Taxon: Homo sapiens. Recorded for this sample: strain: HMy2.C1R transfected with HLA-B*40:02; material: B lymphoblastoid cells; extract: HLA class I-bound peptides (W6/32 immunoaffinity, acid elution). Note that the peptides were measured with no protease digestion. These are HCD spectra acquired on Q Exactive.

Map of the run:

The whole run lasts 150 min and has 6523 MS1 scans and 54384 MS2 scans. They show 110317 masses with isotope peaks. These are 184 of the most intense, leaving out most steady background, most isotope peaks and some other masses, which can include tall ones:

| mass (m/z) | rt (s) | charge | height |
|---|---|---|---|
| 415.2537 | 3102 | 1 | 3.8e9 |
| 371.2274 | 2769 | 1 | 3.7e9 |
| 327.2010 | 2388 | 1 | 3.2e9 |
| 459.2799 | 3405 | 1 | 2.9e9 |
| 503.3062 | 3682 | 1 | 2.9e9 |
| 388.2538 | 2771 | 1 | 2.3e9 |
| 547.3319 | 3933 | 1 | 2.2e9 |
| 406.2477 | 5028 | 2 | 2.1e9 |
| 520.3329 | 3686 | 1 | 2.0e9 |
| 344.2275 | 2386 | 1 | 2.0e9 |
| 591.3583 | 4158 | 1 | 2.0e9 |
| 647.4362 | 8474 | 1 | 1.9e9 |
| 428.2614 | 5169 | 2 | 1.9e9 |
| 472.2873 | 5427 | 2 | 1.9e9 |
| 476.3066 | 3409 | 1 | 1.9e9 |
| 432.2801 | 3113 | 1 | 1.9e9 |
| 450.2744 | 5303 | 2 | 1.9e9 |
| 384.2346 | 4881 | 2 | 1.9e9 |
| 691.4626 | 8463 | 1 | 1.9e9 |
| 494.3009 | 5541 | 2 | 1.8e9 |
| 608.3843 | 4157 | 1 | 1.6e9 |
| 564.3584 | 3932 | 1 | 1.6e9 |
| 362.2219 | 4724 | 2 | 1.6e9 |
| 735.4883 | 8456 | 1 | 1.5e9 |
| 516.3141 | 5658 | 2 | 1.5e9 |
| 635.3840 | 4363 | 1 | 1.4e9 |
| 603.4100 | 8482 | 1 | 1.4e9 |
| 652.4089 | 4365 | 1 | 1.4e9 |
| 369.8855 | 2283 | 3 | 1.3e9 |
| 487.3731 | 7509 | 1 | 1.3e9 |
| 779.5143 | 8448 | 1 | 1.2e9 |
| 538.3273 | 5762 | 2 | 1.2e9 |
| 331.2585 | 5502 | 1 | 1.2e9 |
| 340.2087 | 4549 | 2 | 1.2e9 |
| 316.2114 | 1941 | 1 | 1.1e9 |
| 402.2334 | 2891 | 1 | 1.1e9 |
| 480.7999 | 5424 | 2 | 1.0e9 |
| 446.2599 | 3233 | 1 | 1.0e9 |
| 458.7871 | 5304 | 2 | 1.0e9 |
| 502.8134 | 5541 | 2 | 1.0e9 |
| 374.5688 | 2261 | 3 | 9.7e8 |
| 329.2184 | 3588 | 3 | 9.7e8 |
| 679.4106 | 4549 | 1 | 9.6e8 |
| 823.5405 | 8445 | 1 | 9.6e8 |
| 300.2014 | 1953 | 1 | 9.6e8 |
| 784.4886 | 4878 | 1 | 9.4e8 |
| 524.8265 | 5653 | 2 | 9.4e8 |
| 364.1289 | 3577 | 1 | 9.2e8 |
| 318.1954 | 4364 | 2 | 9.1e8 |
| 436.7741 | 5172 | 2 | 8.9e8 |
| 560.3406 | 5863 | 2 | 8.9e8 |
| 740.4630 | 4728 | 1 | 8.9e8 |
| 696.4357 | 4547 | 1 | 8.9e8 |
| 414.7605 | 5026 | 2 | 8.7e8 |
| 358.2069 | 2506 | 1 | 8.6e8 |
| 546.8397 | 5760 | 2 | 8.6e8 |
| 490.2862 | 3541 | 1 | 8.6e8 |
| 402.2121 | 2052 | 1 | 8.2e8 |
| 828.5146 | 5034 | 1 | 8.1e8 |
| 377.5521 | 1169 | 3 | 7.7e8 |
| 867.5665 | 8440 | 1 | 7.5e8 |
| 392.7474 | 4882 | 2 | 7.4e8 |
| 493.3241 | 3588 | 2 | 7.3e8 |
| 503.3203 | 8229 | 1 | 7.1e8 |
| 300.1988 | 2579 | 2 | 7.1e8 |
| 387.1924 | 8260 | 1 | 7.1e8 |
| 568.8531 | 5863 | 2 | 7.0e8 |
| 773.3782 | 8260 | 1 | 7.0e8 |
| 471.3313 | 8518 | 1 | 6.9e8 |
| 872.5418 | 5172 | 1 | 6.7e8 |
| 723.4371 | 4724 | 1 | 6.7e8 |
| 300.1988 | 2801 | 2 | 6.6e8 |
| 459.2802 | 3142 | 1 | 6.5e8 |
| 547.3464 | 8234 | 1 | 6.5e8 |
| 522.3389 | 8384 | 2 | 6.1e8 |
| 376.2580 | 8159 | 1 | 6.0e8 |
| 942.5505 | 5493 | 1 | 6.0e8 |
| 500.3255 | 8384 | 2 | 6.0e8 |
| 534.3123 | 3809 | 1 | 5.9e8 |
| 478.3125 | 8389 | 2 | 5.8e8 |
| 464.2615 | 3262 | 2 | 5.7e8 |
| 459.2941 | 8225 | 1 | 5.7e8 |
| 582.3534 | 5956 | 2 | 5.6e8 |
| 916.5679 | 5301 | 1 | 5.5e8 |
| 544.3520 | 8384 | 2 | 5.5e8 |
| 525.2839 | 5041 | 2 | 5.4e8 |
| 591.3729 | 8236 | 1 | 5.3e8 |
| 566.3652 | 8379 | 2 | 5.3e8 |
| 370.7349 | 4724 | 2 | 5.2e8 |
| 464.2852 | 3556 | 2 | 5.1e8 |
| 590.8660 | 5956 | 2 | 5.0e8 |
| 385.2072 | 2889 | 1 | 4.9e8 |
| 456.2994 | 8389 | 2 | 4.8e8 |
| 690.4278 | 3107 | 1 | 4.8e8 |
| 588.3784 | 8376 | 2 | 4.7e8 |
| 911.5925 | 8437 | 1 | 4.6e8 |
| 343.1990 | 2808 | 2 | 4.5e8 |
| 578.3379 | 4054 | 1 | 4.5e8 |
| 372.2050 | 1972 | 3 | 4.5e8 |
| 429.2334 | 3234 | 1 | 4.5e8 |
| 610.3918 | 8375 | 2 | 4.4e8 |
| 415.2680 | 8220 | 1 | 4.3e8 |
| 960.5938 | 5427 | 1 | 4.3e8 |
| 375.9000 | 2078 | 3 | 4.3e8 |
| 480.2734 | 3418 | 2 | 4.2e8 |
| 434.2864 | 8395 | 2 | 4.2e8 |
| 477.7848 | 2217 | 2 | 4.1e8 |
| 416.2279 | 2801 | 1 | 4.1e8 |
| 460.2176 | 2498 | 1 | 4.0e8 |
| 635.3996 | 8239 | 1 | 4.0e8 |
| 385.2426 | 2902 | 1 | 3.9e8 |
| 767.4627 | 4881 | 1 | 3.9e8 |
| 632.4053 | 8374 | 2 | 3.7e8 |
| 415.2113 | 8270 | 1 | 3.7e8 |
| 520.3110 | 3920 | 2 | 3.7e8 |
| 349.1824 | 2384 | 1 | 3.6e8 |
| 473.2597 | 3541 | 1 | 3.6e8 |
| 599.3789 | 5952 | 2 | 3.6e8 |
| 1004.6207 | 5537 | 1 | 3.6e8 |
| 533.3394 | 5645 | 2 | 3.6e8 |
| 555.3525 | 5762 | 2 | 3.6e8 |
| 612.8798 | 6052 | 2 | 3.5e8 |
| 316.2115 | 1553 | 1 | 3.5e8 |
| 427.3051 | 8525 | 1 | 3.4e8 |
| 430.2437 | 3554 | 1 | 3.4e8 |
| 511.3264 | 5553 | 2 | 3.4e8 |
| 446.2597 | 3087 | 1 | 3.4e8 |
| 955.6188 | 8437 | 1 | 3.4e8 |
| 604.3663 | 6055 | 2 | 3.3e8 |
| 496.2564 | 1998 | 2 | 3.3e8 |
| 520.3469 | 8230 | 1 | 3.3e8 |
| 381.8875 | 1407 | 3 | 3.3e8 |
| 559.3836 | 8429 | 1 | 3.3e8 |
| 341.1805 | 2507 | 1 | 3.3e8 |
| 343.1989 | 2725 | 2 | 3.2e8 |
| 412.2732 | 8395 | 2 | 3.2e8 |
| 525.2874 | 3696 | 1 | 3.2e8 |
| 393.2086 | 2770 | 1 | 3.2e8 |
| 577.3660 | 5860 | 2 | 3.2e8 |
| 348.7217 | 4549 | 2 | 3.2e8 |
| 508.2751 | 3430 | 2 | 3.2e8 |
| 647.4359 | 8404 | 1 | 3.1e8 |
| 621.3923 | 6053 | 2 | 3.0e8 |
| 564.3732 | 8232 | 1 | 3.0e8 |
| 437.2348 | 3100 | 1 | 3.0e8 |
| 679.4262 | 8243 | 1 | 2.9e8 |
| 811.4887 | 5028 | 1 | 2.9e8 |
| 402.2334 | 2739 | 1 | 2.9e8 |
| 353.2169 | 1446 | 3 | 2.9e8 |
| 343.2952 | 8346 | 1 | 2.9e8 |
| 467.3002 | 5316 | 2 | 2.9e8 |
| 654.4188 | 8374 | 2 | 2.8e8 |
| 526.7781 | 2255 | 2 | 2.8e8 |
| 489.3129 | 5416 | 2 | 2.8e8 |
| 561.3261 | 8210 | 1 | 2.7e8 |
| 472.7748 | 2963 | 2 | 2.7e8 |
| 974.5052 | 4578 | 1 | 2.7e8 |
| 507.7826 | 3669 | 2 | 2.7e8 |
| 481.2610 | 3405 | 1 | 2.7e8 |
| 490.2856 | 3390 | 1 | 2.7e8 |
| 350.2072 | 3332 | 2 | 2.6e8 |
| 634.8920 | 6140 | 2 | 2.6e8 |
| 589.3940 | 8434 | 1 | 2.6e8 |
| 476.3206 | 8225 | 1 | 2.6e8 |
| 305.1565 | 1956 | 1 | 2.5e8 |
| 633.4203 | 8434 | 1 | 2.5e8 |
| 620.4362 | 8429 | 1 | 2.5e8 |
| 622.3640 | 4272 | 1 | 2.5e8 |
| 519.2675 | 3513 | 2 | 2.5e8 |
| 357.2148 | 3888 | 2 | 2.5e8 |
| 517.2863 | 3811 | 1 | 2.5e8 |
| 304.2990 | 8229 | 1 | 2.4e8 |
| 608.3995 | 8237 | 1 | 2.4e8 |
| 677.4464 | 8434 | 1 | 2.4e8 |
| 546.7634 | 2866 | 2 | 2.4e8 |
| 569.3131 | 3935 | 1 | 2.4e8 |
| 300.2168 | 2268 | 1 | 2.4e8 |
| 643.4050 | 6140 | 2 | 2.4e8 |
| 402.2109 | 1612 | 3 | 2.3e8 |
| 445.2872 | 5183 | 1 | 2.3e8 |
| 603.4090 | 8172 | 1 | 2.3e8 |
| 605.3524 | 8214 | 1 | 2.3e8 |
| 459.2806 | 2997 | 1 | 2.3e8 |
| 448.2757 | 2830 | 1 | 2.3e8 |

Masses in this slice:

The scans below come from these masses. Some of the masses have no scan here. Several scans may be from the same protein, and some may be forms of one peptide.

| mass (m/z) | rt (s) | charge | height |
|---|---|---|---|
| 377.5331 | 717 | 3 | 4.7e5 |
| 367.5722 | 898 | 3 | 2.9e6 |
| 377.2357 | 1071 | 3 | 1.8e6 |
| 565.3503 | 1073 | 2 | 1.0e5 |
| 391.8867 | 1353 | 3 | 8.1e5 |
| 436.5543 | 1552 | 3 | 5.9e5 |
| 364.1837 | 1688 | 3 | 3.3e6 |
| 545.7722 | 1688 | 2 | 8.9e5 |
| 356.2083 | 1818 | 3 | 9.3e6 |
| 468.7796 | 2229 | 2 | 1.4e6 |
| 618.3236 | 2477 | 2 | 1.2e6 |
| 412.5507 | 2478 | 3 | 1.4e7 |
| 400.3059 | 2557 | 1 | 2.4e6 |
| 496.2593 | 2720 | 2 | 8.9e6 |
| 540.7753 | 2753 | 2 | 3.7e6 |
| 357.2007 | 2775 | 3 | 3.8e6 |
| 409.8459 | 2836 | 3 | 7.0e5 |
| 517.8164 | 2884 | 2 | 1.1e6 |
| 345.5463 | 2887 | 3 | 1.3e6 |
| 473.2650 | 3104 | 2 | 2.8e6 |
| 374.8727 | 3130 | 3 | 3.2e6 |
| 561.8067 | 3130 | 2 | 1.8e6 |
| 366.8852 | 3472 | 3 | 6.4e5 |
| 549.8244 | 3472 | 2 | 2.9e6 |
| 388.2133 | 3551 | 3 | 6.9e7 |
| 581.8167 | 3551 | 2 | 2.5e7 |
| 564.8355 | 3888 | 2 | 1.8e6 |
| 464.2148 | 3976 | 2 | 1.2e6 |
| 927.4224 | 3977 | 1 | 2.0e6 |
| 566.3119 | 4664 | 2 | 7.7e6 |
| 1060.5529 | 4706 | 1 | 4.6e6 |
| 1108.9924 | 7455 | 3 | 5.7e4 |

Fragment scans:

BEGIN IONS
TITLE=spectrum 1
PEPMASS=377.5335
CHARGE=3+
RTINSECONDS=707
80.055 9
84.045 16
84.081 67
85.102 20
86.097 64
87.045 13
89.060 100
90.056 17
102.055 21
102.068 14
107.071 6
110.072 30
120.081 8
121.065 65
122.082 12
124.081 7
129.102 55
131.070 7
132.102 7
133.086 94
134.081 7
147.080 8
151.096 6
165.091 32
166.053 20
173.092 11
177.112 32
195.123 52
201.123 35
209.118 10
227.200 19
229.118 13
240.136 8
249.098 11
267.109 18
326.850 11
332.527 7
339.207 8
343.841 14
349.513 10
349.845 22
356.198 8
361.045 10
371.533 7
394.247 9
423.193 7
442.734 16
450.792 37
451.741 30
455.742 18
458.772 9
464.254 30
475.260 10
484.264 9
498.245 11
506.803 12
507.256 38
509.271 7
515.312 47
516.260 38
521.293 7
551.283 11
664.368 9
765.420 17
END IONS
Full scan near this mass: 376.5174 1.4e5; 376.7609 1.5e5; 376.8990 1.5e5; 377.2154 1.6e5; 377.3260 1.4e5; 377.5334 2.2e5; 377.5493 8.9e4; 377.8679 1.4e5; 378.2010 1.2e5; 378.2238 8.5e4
Candidate: VEHTIKKEM(+15.99)
Certainty: 99%
Fragment assignments:
immonium E-18: 84.05
immonium K-17: 84.08
immonium L/I: 86.10
immonium E: 102.06
immonium H: 110.07
y1: 166.05
a2: 201.12
b2: 229.12
precursor-64^3: 356.20
precursor-18^3: 371.53
y3: 423.19
y7-18^2: 442.73
y7^2: 451.74
y8-64^2: 484.26
y8-18^2: 507.26
y8^2: 516.26
y4: 551.28
y5: 664.37
y6: 765.42

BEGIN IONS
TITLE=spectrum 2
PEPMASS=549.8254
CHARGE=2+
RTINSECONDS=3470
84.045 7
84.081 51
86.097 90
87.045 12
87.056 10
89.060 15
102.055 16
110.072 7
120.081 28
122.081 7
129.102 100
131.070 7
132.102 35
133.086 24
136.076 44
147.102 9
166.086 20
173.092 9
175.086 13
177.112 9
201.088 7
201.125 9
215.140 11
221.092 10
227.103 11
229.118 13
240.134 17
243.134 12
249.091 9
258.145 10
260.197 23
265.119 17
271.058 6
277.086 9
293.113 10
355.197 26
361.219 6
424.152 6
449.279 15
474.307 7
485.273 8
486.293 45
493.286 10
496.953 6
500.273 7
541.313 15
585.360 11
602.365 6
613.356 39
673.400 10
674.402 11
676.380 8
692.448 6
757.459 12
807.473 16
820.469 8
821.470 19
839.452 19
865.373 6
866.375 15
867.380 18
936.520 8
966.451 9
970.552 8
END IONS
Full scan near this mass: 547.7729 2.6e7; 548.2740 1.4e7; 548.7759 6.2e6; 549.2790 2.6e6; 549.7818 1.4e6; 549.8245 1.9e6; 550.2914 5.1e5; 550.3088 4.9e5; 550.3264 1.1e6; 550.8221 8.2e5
Candidate: KEELIPEKL
Certainty: 99%
Fragment assignments:
immonium E-18: 84.05
immonium K-17: 84.08
immonium L/I: 86.10
immonium E: 102.06
y1: 132.10
b2-18: 240.13
b2: 258.15
y2: 260.20
int. PEK: 355.20
y4: 486.29
b4: 500.27
precursor-17^2: 541.31
a5: 585.36
b5: 613.36
b7: 839.45
y8: 970.55

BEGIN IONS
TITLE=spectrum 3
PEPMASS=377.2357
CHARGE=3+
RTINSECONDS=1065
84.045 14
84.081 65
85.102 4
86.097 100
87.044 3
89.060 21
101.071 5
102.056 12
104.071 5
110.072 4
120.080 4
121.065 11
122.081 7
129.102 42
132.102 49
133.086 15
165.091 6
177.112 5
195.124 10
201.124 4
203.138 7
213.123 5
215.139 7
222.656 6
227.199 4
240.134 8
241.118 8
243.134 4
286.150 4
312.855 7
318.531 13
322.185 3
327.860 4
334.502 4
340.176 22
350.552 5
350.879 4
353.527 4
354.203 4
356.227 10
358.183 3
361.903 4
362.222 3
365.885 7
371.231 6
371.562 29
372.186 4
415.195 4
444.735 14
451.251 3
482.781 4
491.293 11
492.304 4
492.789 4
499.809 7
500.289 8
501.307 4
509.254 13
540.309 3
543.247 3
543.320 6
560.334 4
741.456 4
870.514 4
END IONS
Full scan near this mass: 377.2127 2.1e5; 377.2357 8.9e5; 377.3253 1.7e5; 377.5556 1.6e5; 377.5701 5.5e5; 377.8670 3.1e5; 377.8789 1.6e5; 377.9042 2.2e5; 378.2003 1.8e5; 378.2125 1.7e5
Candidate: KEIAKKTQAL
Certainty: 99%
Fragment assignments:
immonium E-18: 84.05
immonium K-17: 84.08
immonium L/I: 86.10
immonium Q: 101.07
immonium E: 102.06
b2-17^2: 121.07
y1: 132.10
b3-18^2: 177.11
y2: 203.14
b4-17^2: 213.12
int. EI-28: 215.14
b2-18: 240.13
b2-17: 241.12
int. EI: 243.13
b3-17: 354.20
b3: 371.23
precursor-17^3: 371.56
b9-17^2: 491.29
y9-18^2: 492.30
y9-17^2: 492.79
b9^2: 499.81
y9^2: 501.31
y5-17: 543.32
y5: 560.33
y7-18: 741.46

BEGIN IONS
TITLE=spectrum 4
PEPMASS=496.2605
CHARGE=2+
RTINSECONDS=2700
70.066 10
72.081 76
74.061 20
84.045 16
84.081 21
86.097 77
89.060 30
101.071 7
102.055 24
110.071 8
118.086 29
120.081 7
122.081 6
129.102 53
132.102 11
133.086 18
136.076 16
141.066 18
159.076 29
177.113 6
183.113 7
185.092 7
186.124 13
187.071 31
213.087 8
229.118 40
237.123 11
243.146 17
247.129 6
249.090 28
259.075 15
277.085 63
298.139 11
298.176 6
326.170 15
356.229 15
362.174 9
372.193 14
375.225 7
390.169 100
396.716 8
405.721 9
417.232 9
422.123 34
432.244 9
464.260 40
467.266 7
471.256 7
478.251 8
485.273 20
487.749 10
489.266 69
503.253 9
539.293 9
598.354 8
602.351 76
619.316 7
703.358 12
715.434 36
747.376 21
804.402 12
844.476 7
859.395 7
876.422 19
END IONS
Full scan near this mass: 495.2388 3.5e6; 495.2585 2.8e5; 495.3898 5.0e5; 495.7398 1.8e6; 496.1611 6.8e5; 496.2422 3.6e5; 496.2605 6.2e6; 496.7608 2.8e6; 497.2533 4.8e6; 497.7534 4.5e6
Candidate: M(+15.99)EIIGGKEV
Certainty: 99%
Fragment assignments:
immonium V: 72.08
immonium E-18: 84.05
immonium K-17: 84.08
immonium L/I: 86.10
immonium E: 102.06
y1: 118.09
int. GK: 186.12
b2-64: 213.09
y2-18: 229.12
int. GGK: 243.15
y2: 247.13
a2: 249.09
b2-18: 259.08
b2: 277.09
b3-64: 326.17
int. IGGK: 356.23
a3: 362.17
y3: 375.23
b3: 390.17
y4: 432.24
precursor-64^2: 464.26
y5-18: 471.26
precursor-17^2: 487.75
y5: 489.27
b4: 503.25
y6: 602.35
y7: 715.43
y8: 844.48

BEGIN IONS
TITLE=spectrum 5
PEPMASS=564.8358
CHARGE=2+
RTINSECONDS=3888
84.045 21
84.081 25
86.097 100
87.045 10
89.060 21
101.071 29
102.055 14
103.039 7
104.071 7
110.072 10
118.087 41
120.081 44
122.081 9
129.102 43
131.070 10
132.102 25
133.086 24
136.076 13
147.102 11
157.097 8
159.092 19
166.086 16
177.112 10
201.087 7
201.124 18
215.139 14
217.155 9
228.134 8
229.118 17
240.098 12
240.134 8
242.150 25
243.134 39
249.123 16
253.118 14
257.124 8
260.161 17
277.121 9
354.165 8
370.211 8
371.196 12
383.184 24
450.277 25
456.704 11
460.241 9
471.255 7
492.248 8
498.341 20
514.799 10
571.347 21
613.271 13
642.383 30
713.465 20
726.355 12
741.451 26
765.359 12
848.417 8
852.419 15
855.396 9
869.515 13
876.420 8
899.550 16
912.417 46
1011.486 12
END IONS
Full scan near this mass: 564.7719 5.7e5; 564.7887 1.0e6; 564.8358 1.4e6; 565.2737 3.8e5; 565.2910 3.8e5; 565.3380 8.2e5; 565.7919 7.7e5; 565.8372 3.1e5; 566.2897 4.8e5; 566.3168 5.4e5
Candidate: KETLVAVQQL
Certainty: 99%
Fragment assignments:
immonium E-18: 84.05
immonium K-17: 84.08
immonium L/I: 86.10
immonium Q: 101.07
immonium E: 102.06
y1: 132.10
b2-18: 240.13
y2-18: 242.15
y2-17: 243.13
y2: 260.16
y3-18: 370.21
y3-17: 371.20
b5: 571.35
b6: 642.38
b7: 741.45
b8: 869.52

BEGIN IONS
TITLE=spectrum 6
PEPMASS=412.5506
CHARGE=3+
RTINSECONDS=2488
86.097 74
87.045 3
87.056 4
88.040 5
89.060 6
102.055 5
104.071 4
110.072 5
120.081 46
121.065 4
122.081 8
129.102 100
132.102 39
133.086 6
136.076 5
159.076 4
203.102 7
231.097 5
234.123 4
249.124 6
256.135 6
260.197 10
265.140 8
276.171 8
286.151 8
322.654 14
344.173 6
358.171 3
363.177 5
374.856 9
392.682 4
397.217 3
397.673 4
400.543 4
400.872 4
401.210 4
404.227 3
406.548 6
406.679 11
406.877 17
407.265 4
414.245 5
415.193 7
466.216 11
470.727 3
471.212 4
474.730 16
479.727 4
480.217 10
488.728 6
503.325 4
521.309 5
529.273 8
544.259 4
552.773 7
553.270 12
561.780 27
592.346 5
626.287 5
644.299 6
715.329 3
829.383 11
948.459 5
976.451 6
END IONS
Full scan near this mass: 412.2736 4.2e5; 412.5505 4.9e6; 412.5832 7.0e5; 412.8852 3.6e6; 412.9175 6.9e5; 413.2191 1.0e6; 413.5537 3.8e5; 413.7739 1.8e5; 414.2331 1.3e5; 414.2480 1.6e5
Candidate: REKDDANFKL
Certainty: 99%
Fragment assignments:
immonium L/I: 86.10
immonium N: 87.06
immonium D: 88.04
immonium E: 102.06
immonium F: 120.08
y1: 132.10
b4-18^2: 256.14
y2: 260.20
b4^2: 265.14
int. FK: 276.17
b2: 286.15
b5^2: 322.65
b6^2: 358.17
b3-17: 397.22
precursor-18^3: 406.55
b7-17^2: 406.68
precursor-17^3: 406.88
y3: 407.27
b3: 414.25
b7^2: 415.19
b8-18^2: 479.73
b8-17^2: 480.22
b8^2: 488.73
y4: 521.31
b4: 529.27
b9-17^2: 544.26
b9^2: 552.77
y5: 592.35
b5-18: 626.29
b5: 644.30
b6: 715.33
b7: 829.38
a8: 948.46
b8: 976.45

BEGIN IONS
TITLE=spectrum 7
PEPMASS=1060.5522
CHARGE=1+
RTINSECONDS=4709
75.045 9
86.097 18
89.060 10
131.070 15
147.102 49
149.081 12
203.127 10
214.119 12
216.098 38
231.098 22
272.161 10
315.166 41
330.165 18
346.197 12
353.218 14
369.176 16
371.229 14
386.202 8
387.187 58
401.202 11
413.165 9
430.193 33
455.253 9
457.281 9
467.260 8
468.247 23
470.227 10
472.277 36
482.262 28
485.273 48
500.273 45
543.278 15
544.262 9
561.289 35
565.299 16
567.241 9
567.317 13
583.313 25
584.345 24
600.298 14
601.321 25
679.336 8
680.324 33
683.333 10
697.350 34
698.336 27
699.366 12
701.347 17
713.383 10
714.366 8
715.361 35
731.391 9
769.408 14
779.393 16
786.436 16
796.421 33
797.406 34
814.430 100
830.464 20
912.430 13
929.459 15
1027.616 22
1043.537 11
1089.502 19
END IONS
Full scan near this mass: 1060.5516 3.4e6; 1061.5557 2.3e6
Candidate: TEVGITNVDL
Certainty: 99%
Fragment assignments:
immonium L/I: 86.10
int. NV: 214.12
int. TN: 216.10
b2: 231.10
int. GIT: 272.16
int. TNV: 315.17
b3: 330.17
y3: 346.20
int. VGIT: 371.23
int. GITN: 386.20
b4: 387.19
int. TNVD: 430.19
a5: 472.28
b5-18: 482.26
b5: 500.27
y5-18: 543.28
y5-17: 544.26
y5: 561.29
b6-18: 583.31
b6: 601.32
b7-18: 697.35
b7-17: 698.34
y7-18: 713.38
y7-17: 714.37
b7: 715.36
y7: 731.39
a8: 786.44
b8-18: 796.42
b8-17: 797.41
b8: 814.43
y8: 830.46
b9-17: 912.43
b9: 929.46
precursor-17: 1043.54

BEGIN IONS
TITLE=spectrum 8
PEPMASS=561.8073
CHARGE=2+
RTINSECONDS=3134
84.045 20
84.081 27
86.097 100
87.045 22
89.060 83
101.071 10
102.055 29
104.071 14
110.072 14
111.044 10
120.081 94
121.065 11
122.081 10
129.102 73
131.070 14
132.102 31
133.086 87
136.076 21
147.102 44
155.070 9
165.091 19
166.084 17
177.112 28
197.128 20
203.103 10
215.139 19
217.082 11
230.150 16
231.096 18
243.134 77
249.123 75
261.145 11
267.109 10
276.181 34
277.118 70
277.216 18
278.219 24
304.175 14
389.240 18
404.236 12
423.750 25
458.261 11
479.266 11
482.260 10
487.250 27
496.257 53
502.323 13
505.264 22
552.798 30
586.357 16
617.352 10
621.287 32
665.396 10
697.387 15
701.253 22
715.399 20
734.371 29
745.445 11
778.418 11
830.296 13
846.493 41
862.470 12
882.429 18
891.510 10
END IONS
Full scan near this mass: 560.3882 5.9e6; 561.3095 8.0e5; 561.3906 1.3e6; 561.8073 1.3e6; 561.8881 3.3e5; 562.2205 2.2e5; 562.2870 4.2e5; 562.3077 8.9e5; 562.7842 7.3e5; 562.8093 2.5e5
Candidate: FETKDIKEI
Certainty: 99%
Fragment assignments:
immonium E-18: 84.05
immonium K-17: 84.08
immonium L/I: 86.10
immonium E: 102.06
immonium F: 120.08
y1: 132.10
int. ET-28: 203.10
int. TK: 230.15
int. ET: 231.10
y2-18: 243.13
a2: 249.12
y2: 261.15
b2: 277.12
y3: 389.24
y7^2: 423.75
int. TKDI: 458.26
y8-18^2: 479.27
b8-18^2: 487.25
b8^2: 496.26
y4: 502.32
precursor-18^2: 552.80
y5: 617.35
b5: 621.29
b6: 734.37
y6: 745.45
y7: 846.49
b7: 862.47

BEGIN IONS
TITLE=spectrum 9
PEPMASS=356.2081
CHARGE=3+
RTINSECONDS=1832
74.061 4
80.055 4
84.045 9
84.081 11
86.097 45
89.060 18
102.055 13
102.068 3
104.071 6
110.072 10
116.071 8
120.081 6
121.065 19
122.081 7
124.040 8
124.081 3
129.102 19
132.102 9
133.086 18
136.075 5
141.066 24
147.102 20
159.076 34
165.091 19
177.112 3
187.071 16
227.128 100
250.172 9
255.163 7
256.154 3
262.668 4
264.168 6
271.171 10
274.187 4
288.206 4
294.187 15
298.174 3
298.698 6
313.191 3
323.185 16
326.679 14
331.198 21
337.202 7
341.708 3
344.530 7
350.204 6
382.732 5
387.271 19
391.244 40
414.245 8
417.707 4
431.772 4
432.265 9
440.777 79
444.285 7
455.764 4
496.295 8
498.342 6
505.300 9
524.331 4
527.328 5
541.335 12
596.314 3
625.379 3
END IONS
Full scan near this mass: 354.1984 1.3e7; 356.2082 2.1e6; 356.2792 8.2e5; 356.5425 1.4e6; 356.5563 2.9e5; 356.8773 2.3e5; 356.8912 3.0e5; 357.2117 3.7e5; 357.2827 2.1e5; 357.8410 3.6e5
Candidate: GEVRTHIRV
Certainty: 99%
Fragment assignments:
immonium T: 74.06
immonium E-18: 84.05
immonium L/I: 86.10
immonium E: 102.06
immonium H: 110.07
a2: 159.08
b2: 187.07
y4^2: 262.67
y2: 274.19
y7^3: 294.19
y5^2: 313.19
y8^3: 337.20
precursor-18^3: 350.20
y6-17^2: 382.73
y3: 387.27
y6^2: 391.24
y7-18^2: 431.77
y7-17^2: 432.27
y7^2: 440.78
y8-18^2: 496.30
y8^2: 505.30
y4: 524.33
y5: 625.38

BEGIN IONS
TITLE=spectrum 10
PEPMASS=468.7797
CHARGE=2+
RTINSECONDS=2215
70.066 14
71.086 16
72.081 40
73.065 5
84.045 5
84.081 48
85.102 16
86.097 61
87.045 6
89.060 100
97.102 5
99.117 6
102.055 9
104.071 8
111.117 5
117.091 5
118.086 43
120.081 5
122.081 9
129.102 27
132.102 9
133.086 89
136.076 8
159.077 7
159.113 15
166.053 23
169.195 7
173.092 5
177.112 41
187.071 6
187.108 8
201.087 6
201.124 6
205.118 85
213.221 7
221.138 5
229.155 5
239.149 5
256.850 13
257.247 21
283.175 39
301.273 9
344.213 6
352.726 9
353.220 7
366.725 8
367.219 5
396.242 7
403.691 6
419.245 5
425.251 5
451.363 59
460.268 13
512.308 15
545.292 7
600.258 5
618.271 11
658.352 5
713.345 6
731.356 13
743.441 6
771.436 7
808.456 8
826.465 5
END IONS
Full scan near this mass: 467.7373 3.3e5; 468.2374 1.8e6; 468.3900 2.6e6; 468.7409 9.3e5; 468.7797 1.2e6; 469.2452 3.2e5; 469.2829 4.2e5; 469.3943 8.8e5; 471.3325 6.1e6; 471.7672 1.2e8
Candidate: unidentified

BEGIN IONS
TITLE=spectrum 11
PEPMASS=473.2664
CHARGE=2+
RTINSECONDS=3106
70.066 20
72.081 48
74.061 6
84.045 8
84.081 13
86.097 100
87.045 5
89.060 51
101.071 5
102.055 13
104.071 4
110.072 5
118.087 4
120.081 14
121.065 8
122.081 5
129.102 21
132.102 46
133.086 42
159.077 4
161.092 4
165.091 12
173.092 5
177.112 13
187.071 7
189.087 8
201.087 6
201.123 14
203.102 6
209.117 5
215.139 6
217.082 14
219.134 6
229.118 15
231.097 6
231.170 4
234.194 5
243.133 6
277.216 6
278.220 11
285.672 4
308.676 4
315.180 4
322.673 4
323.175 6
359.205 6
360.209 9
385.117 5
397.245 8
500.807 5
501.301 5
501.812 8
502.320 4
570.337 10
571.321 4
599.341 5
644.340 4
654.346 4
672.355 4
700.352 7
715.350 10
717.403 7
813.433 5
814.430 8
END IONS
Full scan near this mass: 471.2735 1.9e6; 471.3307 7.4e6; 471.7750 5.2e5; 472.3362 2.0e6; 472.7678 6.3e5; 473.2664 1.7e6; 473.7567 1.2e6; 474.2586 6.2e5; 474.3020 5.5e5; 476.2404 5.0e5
Candidate: VETQKDLL
Certainty: 40%
Fragment assignments:
immonium V: 72.08
immonium T: 74.06
immonium E-18: 84.05
immonium K-17: 84.08
immonium L/I: 86.10
immonium Q: 101.07
immonium E: 102.06
y1: 132.10
a2: 201.12
b2: 229.12
y6^2: 359.21
y3: 360.21
y5-17: 599.34
y6: 717.40
b7: 814.43

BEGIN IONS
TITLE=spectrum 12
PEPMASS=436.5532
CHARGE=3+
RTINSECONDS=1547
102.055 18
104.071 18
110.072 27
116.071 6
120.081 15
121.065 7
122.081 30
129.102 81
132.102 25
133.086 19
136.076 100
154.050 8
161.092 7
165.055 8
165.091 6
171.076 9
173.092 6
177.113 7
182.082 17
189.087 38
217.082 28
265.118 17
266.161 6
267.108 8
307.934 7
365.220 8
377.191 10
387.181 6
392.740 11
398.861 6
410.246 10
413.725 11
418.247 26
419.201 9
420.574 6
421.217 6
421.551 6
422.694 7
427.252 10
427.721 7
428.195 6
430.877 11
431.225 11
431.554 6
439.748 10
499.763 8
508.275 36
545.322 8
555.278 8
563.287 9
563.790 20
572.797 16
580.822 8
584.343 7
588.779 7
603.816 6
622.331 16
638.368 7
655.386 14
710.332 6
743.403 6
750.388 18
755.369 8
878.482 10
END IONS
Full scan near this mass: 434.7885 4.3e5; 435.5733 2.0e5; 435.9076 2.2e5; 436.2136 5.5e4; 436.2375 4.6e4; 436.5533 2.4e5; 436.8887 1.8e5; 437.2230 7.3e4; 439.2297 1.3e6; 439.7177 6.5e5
Candidate: YEHKQYRNGL
Certainty: 99%
Fragment assignments:
immonium E: 102.06
immonium H: 110.07
y1: 132.10
immonium Y: 136.08
a2: 265.12
precursor-17^3: 430.88
y7^2: 439.75
y8-17^2: 499.76
y8^2: 508.28
y9-18^2: 563.79
y9^2: 572.80
b9^2: 588.78
y5: 622.33
y6: 750.39
y7: 878.48

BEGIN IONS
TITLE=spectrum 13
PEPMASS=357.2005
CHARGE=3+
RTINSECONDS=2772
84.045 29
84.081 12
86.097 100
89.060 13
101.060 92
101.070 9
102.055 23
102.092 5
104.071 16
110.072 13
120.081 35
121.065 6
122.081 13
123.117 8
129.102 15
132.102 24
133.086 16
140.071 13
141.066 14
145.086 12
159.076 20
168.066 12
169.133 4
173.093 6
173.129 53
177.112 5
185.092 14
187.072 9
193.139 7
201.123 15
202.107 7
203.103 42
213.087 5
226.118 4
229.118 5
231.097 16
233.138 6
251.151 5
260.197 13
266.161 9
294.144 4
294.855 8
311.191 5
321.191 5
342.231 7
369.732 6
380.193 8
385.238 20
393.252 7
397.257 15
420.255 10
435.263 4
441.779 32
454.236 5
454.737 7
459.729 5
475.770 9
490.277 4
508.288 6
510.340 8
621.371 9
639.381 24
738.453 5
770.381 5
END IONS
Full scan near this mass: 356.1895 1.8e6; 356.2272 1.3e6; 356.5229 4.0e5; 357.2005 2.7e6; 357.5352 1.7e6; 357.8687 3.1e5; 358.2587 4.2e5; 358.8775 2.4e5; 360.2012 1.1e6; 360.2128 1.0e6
Candidate: TETVELHKL
Certainty: 99%
Fragment assignments:
immonium E-18: 84.05
immonium K-17: 84.08
immonium L/I: 86.10
immonium E: 102.06
immonium H: 110.07
y1: 132.10
a2: 203.10
b2-18: 213.09
b2: 231.10
y2: 260.20
y5-18^2: 311.19
y6^2: 369.73
int. ELH: 380.19
y3: 397.26
y7^2: 420.26
y8-18^2: 475.77
int. ELHK: 508.29
y4: 510.34
y5-18: 621.37
y5: 639.38
y6: 738.45

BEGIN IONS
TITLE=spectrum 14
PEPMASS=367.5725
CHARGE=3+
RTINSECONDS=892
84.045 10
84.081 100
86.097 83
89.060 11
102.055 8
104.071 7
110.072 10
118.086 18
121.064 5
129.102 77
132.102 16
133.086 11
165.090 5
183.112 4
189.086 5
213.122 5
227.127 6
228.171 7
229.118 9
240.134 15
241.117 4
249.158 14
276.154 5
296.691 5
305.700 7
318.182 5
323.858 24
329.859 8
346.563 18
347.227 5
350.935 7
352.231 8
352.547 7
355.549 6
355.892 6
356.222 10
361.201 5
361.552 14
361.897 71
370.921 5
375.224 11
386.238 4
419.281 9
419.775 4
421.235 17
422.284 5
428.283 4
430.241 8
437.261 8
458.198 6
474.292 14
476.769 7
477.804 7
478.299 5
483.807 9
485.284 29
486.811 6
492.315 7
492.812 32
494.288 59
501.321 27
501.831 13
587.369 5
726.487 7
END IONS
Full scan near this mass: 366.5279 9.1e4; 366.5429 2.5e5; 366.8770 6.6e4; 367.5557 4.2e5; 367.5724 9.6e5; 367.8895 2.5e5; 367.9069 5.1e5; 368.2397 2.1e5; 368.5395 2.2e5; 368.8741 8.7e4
Candidate: KEKKLVKEV
Certainty: 99%
Fragment assignments:
immonium E-18: 84.05
immonium K-17: 84.08
immonium L/I: 86.10
immonium E: 102.06
y1: 118.09
b2-17^2: 121.06
y2-18: 229.12
b2-18: 240.13
b2-17: 241.12
b4-17^2: 249.16
b5-17^2: 305.70
precursor-17^3: 361.90
y3: 375.22
b3: 386.24
b7-17^2: 419.28
y7^2: 422.28
y4: 474.29
y8-18^2: 477.80
y8-17^2: 478.30
b8-17^2: 483.81
y8^2: 486.81
b8^2: 492.32
y5: 587.37
b6: 726.49

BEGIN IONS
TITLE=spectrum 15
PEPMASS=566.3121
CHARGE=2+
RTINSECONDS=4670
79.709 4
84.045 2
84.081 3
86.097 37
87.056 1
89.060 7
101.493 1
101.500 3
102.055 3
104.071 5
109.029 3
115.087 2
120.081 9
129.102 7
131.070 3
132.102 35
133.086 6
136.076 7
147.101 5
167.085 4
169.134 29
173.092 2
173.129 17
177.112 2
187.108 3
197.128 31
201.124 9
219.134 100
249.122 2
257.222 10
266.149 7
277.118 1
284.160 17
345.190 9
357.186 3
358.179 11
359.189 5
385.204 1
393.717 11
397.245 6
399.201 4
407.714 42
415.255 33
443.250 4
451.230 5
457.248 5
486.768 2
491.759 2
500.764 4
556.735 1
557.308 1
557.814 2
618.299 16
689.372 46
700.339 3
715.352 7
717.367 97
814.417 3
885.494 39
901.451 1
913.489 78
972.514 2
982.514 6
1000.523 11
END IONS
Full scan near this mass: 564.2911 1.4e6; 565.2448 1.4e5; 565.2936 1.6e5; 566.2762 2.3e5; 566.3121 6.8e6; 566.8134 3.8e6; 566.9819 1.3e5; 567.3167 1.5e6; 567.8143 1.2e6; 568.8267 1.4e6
Candidate: AERFNVPVSL
Certainty: 99%
Fragment assignments:
immonium E-18: 84.05
immonium L/I: 86.10
immonium N: 87.06
immonium E: 102.06
immonium F: 120.08
y1: 132.10
int. VP-28: 169.13
a2: 173.09
int. VS: 187.11
int. VP: 197.13
y2-18: 201.12
y2: 219.13
int. PVS-18: 266.15
int. PVS: 284.16
b3: 357.19
b6^2: 359.19
y4-18: 397.25
b7-17^2: 399.20
b7^2: 407.71
y4: 415.26
b8^2: 457.25
b9-18^2: 491.76
b9^2: 500.76
precursor-18^2: 557.31
b5: 618.30
a6: 689.37
b6-17: 700.34
b6: 717.37
b7: 814.42
a8: 885.49
b8: 913.49
b9-18: 982.51
b9: 1000.52

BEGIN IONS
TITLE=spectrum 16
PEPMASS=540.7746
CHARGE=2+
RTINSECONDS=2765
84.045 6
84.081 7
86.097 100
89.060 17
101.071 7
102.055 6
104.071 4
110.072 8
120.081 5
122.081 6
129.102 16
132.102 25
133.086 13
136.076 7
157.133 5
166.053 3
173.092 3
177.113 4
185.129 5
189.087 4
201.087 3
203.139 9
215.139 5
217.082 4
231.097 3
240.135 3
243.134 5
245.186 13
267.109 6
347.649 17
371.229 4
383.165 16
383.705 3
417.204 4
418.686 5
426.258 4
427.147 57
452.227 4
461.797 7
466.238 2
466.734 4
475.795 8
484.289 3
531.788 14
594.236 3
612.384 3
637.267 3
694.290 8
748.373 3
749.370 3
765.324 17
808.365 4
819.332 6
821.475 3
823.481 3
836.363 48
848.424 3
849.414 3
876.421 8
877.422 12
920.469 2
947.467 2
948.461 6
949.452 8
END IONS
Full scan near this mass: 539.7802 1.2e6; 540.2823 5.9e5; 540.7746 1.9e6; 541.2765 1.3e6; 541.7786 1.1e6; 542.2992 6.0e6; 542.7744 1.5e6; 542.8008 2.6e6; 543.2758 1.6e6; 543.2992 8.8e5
Candidate: HEQNQGAALL
Certainty: 99%
Fragment assignments:
immonium E-18: 84.05
immonium L/I: 86.10
immonium Q: 101.07
immonium E: 102.06
immonium H: 110.07
y1: 132.10
int. AL-28: 157.13
int. AL: 185.13
y2: 245.19
b2: 267.11
b6^2: 347.65
b7^2: 383.17
b8^2: 418.69
b5: 637.27
b6: 694.29
b7: 765.32
a8: 808.37
b8-17: 819.33
b8: 836.36
b9: 949.45

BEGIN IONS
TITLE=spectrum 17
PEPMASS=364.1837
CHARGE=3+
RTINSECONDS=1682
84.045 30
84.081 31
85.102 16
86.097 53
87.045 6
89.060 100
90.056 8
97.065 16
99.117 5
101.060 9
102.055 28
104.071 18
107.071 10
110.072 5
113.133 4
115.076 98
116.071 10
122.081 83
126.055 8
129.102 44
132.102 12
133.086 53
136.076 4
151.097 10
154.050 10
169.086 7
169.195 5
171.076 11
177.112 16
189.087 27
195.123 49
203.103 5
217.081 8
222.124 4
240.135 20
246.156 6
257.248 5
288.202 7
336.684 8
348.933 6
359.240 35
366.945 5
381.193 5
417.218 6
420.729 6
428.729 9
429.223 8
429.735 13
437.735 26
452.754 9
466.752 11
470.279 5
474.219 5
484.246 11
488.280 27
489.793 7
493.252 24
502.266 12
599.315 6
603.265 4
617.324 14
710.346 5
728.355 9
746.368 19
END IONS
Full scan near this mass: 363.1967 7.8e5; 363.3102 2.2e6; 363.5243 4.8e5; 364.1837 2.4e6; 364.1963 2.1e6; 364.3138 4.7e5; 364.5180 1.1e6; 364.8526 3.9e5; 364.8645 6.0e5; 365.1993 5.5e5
Candidate: SEKEEEARL
Certainty: 99%
Fragment assignments:
immonium E-18: 84.05
immonium K-17: 84.08
immonium L/I: 86.10
immonium E: 102.06
y1: 132.10
a2: 189.09
b2: 217.08
y2: 288.20
y3: 359.24
y7-18^2: 428.73
y7-17^2: 429.22
y7^2: 437.74
y4-18: 470.28
b4: 474.22
y4: 488.28
y8-18^2: 493.25
y5-18: 599.32
b5: 603.27
y5: 617.32
y6-18: 728.36
y6: 746.37

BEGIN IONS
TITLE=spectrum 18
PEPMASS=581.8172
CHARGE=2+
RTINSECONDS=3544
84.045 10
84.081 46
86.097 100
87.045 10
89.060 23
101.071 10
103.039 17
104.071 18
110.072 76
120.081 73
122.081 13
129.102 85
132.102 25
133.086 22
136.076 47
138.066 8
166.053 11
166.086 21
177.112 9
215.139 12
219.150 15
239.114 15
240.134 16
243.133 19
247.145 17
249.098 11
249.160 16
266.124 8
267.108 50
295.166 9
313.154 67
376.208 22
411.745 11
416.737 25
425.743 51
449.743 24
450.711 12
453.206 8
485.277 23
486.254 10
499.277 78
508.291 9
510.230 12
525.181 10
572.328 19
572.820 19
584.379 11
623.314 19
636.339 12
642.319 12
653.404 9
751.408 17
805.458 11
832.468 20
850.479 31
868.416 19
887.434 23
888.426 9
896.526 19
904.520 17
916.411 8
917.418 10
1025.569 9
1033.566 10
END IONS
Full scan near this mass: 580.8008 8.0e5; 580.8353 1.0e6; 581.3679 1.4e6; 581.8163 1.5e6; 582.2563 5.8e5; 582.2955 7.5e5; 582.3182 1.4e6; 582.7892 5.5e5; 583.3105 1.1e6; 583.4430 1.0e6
Candidate: HEKDIKVFF
Certainty: 99%
Fragment assignments:
immonium E-18: 84.05
immonium K-17: 84.08
immonium L/I: 86.10
immonium H: 110.07
immonium F: 120.08
y1: 166.09
int. VF-28: 219.15
a2: 239.11
int. VF: 247.15
b2-18: 249.10
b2: 267.11
y2: 313.15
b6^2: 376.21
b7-18^2: 416.74
b7^2: 425.74
int. EKDI: 486.25
b8^2: 499.28
b4: 510.23
b5: 623.31
y5: 653.40
b6: 751.41
b7-18: 832.47
b7: 850.48
y7: 896.53
y8: 1025.57

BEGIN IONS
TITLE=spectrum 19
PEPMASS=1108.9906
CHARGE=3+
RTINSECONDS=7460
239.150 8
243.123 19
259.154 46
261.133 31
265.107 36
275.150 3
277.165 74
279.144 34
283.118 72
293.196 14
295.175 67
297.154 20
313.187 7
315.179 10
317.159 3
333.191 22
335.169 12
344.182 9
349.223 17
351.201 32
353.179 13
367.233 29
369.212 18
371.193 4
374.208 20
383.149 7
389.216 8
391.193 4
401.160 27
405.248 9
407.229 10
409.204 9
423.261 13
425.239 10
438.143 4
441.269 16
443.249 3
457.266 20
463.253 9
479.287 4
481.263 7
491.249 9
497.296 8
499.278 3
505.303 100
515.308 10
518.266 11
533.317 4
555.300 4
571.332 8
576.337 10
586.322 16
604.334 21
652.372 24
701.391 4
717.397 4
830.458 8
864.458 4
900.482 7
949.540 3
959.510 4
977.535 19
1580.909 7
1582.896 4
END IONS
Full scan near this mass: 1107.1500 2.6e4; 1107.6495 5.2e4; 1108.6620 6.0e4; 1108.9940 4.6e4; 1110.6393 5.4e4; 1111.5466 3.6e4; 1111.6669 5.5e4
Candidate: unassigned

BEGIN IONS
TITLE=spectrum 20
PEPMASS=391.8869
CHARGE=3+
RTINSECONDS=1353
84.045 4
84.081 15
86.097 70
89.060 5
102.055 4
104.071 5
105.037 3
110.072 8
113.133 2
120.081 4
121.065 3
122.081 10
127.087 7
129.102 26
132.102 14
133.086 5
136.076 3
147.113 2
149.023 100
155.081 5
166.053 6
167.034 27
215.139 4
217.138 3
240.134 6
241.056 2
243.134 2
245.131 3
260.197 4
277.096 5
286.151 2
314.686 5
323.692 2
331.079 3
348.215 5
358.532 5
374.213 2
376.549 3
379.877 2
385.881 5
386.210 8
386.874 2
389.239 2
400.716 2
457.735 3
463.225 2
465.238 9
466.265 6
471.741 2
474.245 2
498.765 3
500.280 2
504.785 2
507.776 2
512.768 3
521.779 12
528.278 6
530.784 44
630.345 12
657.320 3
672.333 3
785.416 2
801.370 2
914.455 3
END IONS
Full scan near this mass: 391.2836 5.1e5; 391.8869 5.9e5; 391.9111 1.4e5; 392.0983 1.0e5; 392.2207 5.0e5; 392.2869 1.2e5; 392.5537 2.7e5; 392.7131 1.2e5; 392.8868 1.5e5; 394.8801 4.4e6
Candidate: IEREEKEKL
Certainty: 45%
Other contenders: LEREEKEKL, probability 45%; ELEREKEKL, probability 10%
Fragment assignments under the best match:
immonium E-18: 84.05
immonium K-17: 84.08
immonium L/I: 86.10
immonium E: 102.06
y1: 132.10
a2: 215.14
b2: 243.13
y2: 260.20
y5-18^2: 314.69
y5^2: 323.69
precursor-18^3: 385.88
precursor-17^3: 386.21
y3: 389.24
b7^2: 457.74
y7^2: 466.27
a4: 500.28
b8^2: 521.78
b4: 528.28
y8^2: 530.78
b5: 657.32
b6: 785.42
b7: 914.46

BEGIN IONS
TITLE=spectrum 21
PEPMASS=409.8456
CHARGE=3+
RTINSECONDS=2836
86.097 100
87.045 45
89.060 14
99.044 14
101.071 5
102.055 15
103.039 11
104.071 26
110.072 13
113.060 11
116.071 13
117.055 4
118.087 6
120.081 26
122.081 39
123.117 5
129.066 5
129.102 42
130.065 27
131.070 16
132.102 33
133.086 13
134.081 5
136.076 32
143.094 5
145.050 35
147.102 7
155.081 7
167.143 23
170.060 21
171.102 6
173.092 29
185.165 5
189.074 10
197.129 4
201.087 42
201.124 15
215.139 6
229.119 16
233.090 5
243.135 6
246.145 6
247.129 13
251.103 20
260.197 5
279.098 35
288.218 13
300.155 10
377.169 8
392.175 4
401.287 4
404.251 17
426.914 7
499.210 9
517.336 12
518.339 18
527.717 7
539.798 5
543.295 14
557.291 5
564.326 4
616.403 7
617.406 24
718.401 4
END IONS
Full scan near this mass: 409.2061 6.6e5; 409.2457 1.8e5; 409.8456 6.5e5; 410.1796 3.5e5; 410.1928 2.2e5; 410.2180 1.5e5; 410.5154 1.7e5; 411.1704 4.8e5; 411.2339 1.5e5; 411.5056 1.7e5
Candidate: no confident match

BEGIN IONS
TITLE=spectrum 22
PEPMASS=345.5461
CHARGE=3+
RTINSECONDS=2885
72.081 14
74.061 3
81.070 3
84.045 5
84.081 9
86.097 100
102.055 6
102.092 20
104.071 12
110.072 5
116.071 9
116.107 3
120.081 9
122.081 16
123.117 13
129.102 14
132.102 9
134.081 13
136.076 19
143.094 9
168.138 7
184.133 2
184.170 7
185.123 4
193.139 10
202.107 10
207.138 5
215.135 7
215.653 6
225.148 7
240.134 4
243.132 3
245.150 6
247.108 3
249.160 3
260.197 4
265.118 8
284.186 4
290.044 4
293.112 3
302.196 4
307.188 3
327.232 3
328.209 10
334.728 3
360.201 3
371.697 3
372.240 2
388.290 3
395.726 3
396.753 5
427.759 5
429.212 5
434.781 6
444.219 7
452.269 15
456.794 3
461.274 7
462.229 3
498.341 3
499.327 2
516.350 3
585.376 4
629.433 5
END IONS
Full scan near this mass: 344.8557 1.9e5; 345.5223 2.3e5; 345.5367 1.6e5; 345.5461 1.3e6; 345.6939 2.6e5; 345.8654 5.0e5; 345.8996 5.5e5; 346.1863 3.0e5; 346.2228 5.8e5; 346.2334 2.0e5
Candidate: IEYLQKKL
Certainty: 99%
Fragment assignments:
immonium E-18: 84.05
immonium K-17: 84.08
immonium L/I: 86.10
immonium E: 102.06
y1: 132.10
immonium Y: 136.08
b2: 243.13
y2: 260.20
y3: 388.29
y6^2: 396.75
b7^2: 452.27
y7^2: 461.27
y4-18: 498.34
y4-17: 499.33
y4: 516.35
y5: 629.43

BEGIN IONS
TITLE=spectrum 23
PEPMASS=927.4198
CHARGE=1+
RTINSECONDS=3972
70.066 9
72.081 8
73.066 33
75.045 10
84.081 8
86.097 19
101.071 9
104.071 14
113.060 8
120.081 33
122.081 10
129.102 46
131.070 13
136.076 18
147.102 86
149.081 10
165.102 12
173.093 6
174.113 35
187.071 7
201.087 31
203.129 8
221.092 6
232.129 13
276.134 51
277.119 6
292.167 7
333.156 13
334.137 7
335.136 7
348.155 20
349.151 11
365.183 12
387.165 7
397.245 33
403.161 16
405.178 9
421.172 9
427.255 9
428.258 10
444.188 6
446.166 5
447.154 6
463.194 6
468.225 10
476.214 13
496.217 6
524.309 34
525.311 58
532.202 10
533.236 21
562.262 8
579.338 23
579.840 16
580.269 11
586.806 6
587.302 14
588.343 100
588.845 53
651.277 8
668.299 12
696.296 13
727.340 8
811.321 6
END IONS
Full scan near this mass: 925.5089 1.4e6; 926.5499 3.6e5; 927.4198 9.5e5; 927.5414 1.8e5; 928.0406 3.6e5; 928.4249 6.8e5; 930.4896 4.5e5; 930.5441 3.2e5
Candidate: AEFQGYNV
Certainty: 99%
Fragment assignments:
immonium V: 72.08
immonium Q: 101.07
immonium F: 120.08
immonium Y: 136.08
a2: 173.09
b2: 201.09
y2: 232.13
b3: 348.16
b4: 476.21
b5: 533.24
y5: 580.27
a6: 668.30
b6: 696.30
y6: 727.34

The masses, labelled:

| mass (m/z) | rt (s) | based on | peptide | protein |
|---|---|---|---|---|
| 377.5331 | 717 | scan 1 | VEHTIKKEM(+15.99) | ANXA6 |
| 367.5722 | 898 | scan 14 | KEKKLVKEV | ETFB |
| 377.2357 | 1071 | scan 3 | KEIAKKTQAL | ADK |
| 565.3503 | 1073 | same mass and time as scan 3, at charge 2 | KEIAKKTQAL | ADK |
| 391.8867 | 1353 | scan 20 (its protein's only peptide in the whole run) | IEREEKEKL (I or L uncertain) | SYCP1 (or a close relative) (rests on one peptide) |
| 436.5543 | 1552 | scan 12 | YEHKQYRNGL | NAA15 |
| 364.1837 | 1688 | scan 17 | SEKEEEARL | PES1 |
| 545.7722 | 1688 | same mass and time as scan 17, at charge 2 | SEKEEEARL | PES1 |
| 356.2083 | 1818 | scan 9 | GEVRTHIRV | GNL3L |
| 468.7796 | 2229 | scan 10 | no label | - |
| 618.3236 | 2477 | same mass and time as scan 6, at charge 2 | REKDDANFKL | RNF20 (or a close relative) |
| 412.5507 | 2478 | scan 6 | REKDDANFKL | RNF20 (or a close relative) |
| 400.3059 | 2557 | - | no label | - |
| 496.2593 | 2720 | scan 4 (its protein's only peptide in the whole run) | M(+15.99)EIIGGKEV | GZMK (rests on one peptide) |
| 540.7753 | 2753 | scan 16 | HEQNQGAALL | HLA-DMA |
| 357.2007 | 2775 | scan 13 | TETVELHKL | SARNP |
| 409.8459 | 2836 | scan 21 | no label | - |
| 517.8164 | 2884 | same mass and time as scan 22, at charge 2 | IEYLQKKL | RNF20 |
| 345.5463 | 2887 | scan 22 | IEYLQKKL | RNF20 |
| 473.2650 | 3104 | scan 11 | VETQKDLL (only a guess) | MCM3AP, if the peptide is right |
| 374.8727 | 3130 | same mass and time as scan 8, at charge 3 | FETKDIKEI | ADK |
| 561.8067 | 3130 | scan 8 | FETKDIKEI | ADK |
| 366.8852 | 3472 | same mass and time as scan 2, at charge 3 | KEELIPEKL | NAA15 (or a close relative) |
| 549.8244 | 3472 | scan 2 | KEELIPEKL | NAA15 (or a close relative) |
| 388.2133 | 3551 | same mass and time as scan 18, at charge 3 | HEKDIKVFF | PLOD2 |
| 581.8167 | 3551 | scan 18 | HEKDIKVFF | PLOD2 |
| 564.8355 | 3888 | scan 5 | KETLVAVQQL | SYNE1 |
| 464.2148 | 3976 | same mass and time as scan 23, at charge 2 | AEFQGYNV | MCM3AP |
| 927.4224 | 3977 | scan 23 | AEFQGYNV | MCM3AP |
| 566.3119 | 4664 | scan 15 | AERFNVPVSL | SARNP |
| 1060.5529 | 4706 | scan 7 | TEVGITNVDL | RPN2 |
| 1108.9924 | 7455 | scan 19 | no label | - |

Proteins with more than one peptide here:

- Scans 2 and 12: 2 peptides of N-alpha-acetyltransferase 15, NatA auxiliary subunit (NAA15, Q9BXJ9). These scans cover residues 21-30 and 639-647 of its 866 residues. 1 of the peptides could also come from a close relative.
- Scans 3 and 8: 2 peptides of Adenosine kinase (ADK, P55263). These scans cover residues 253-268 of its 362 residues.
- Scans 6 and 22: 2 peptides of E3 ubiquitin-protein ligase BRE1A (RNF20, Q5VTR2). These scans cover residues 711-718 and 754-763 of its 975 residues. 1 of the peptides could also come from a close relative.
- Scans 13 and 15: 2 peptides of SAP domain-containing ribonucleoprotein (SARNP, P82979). These scans cover residues 3-11 and 107-116 of its 210 residues.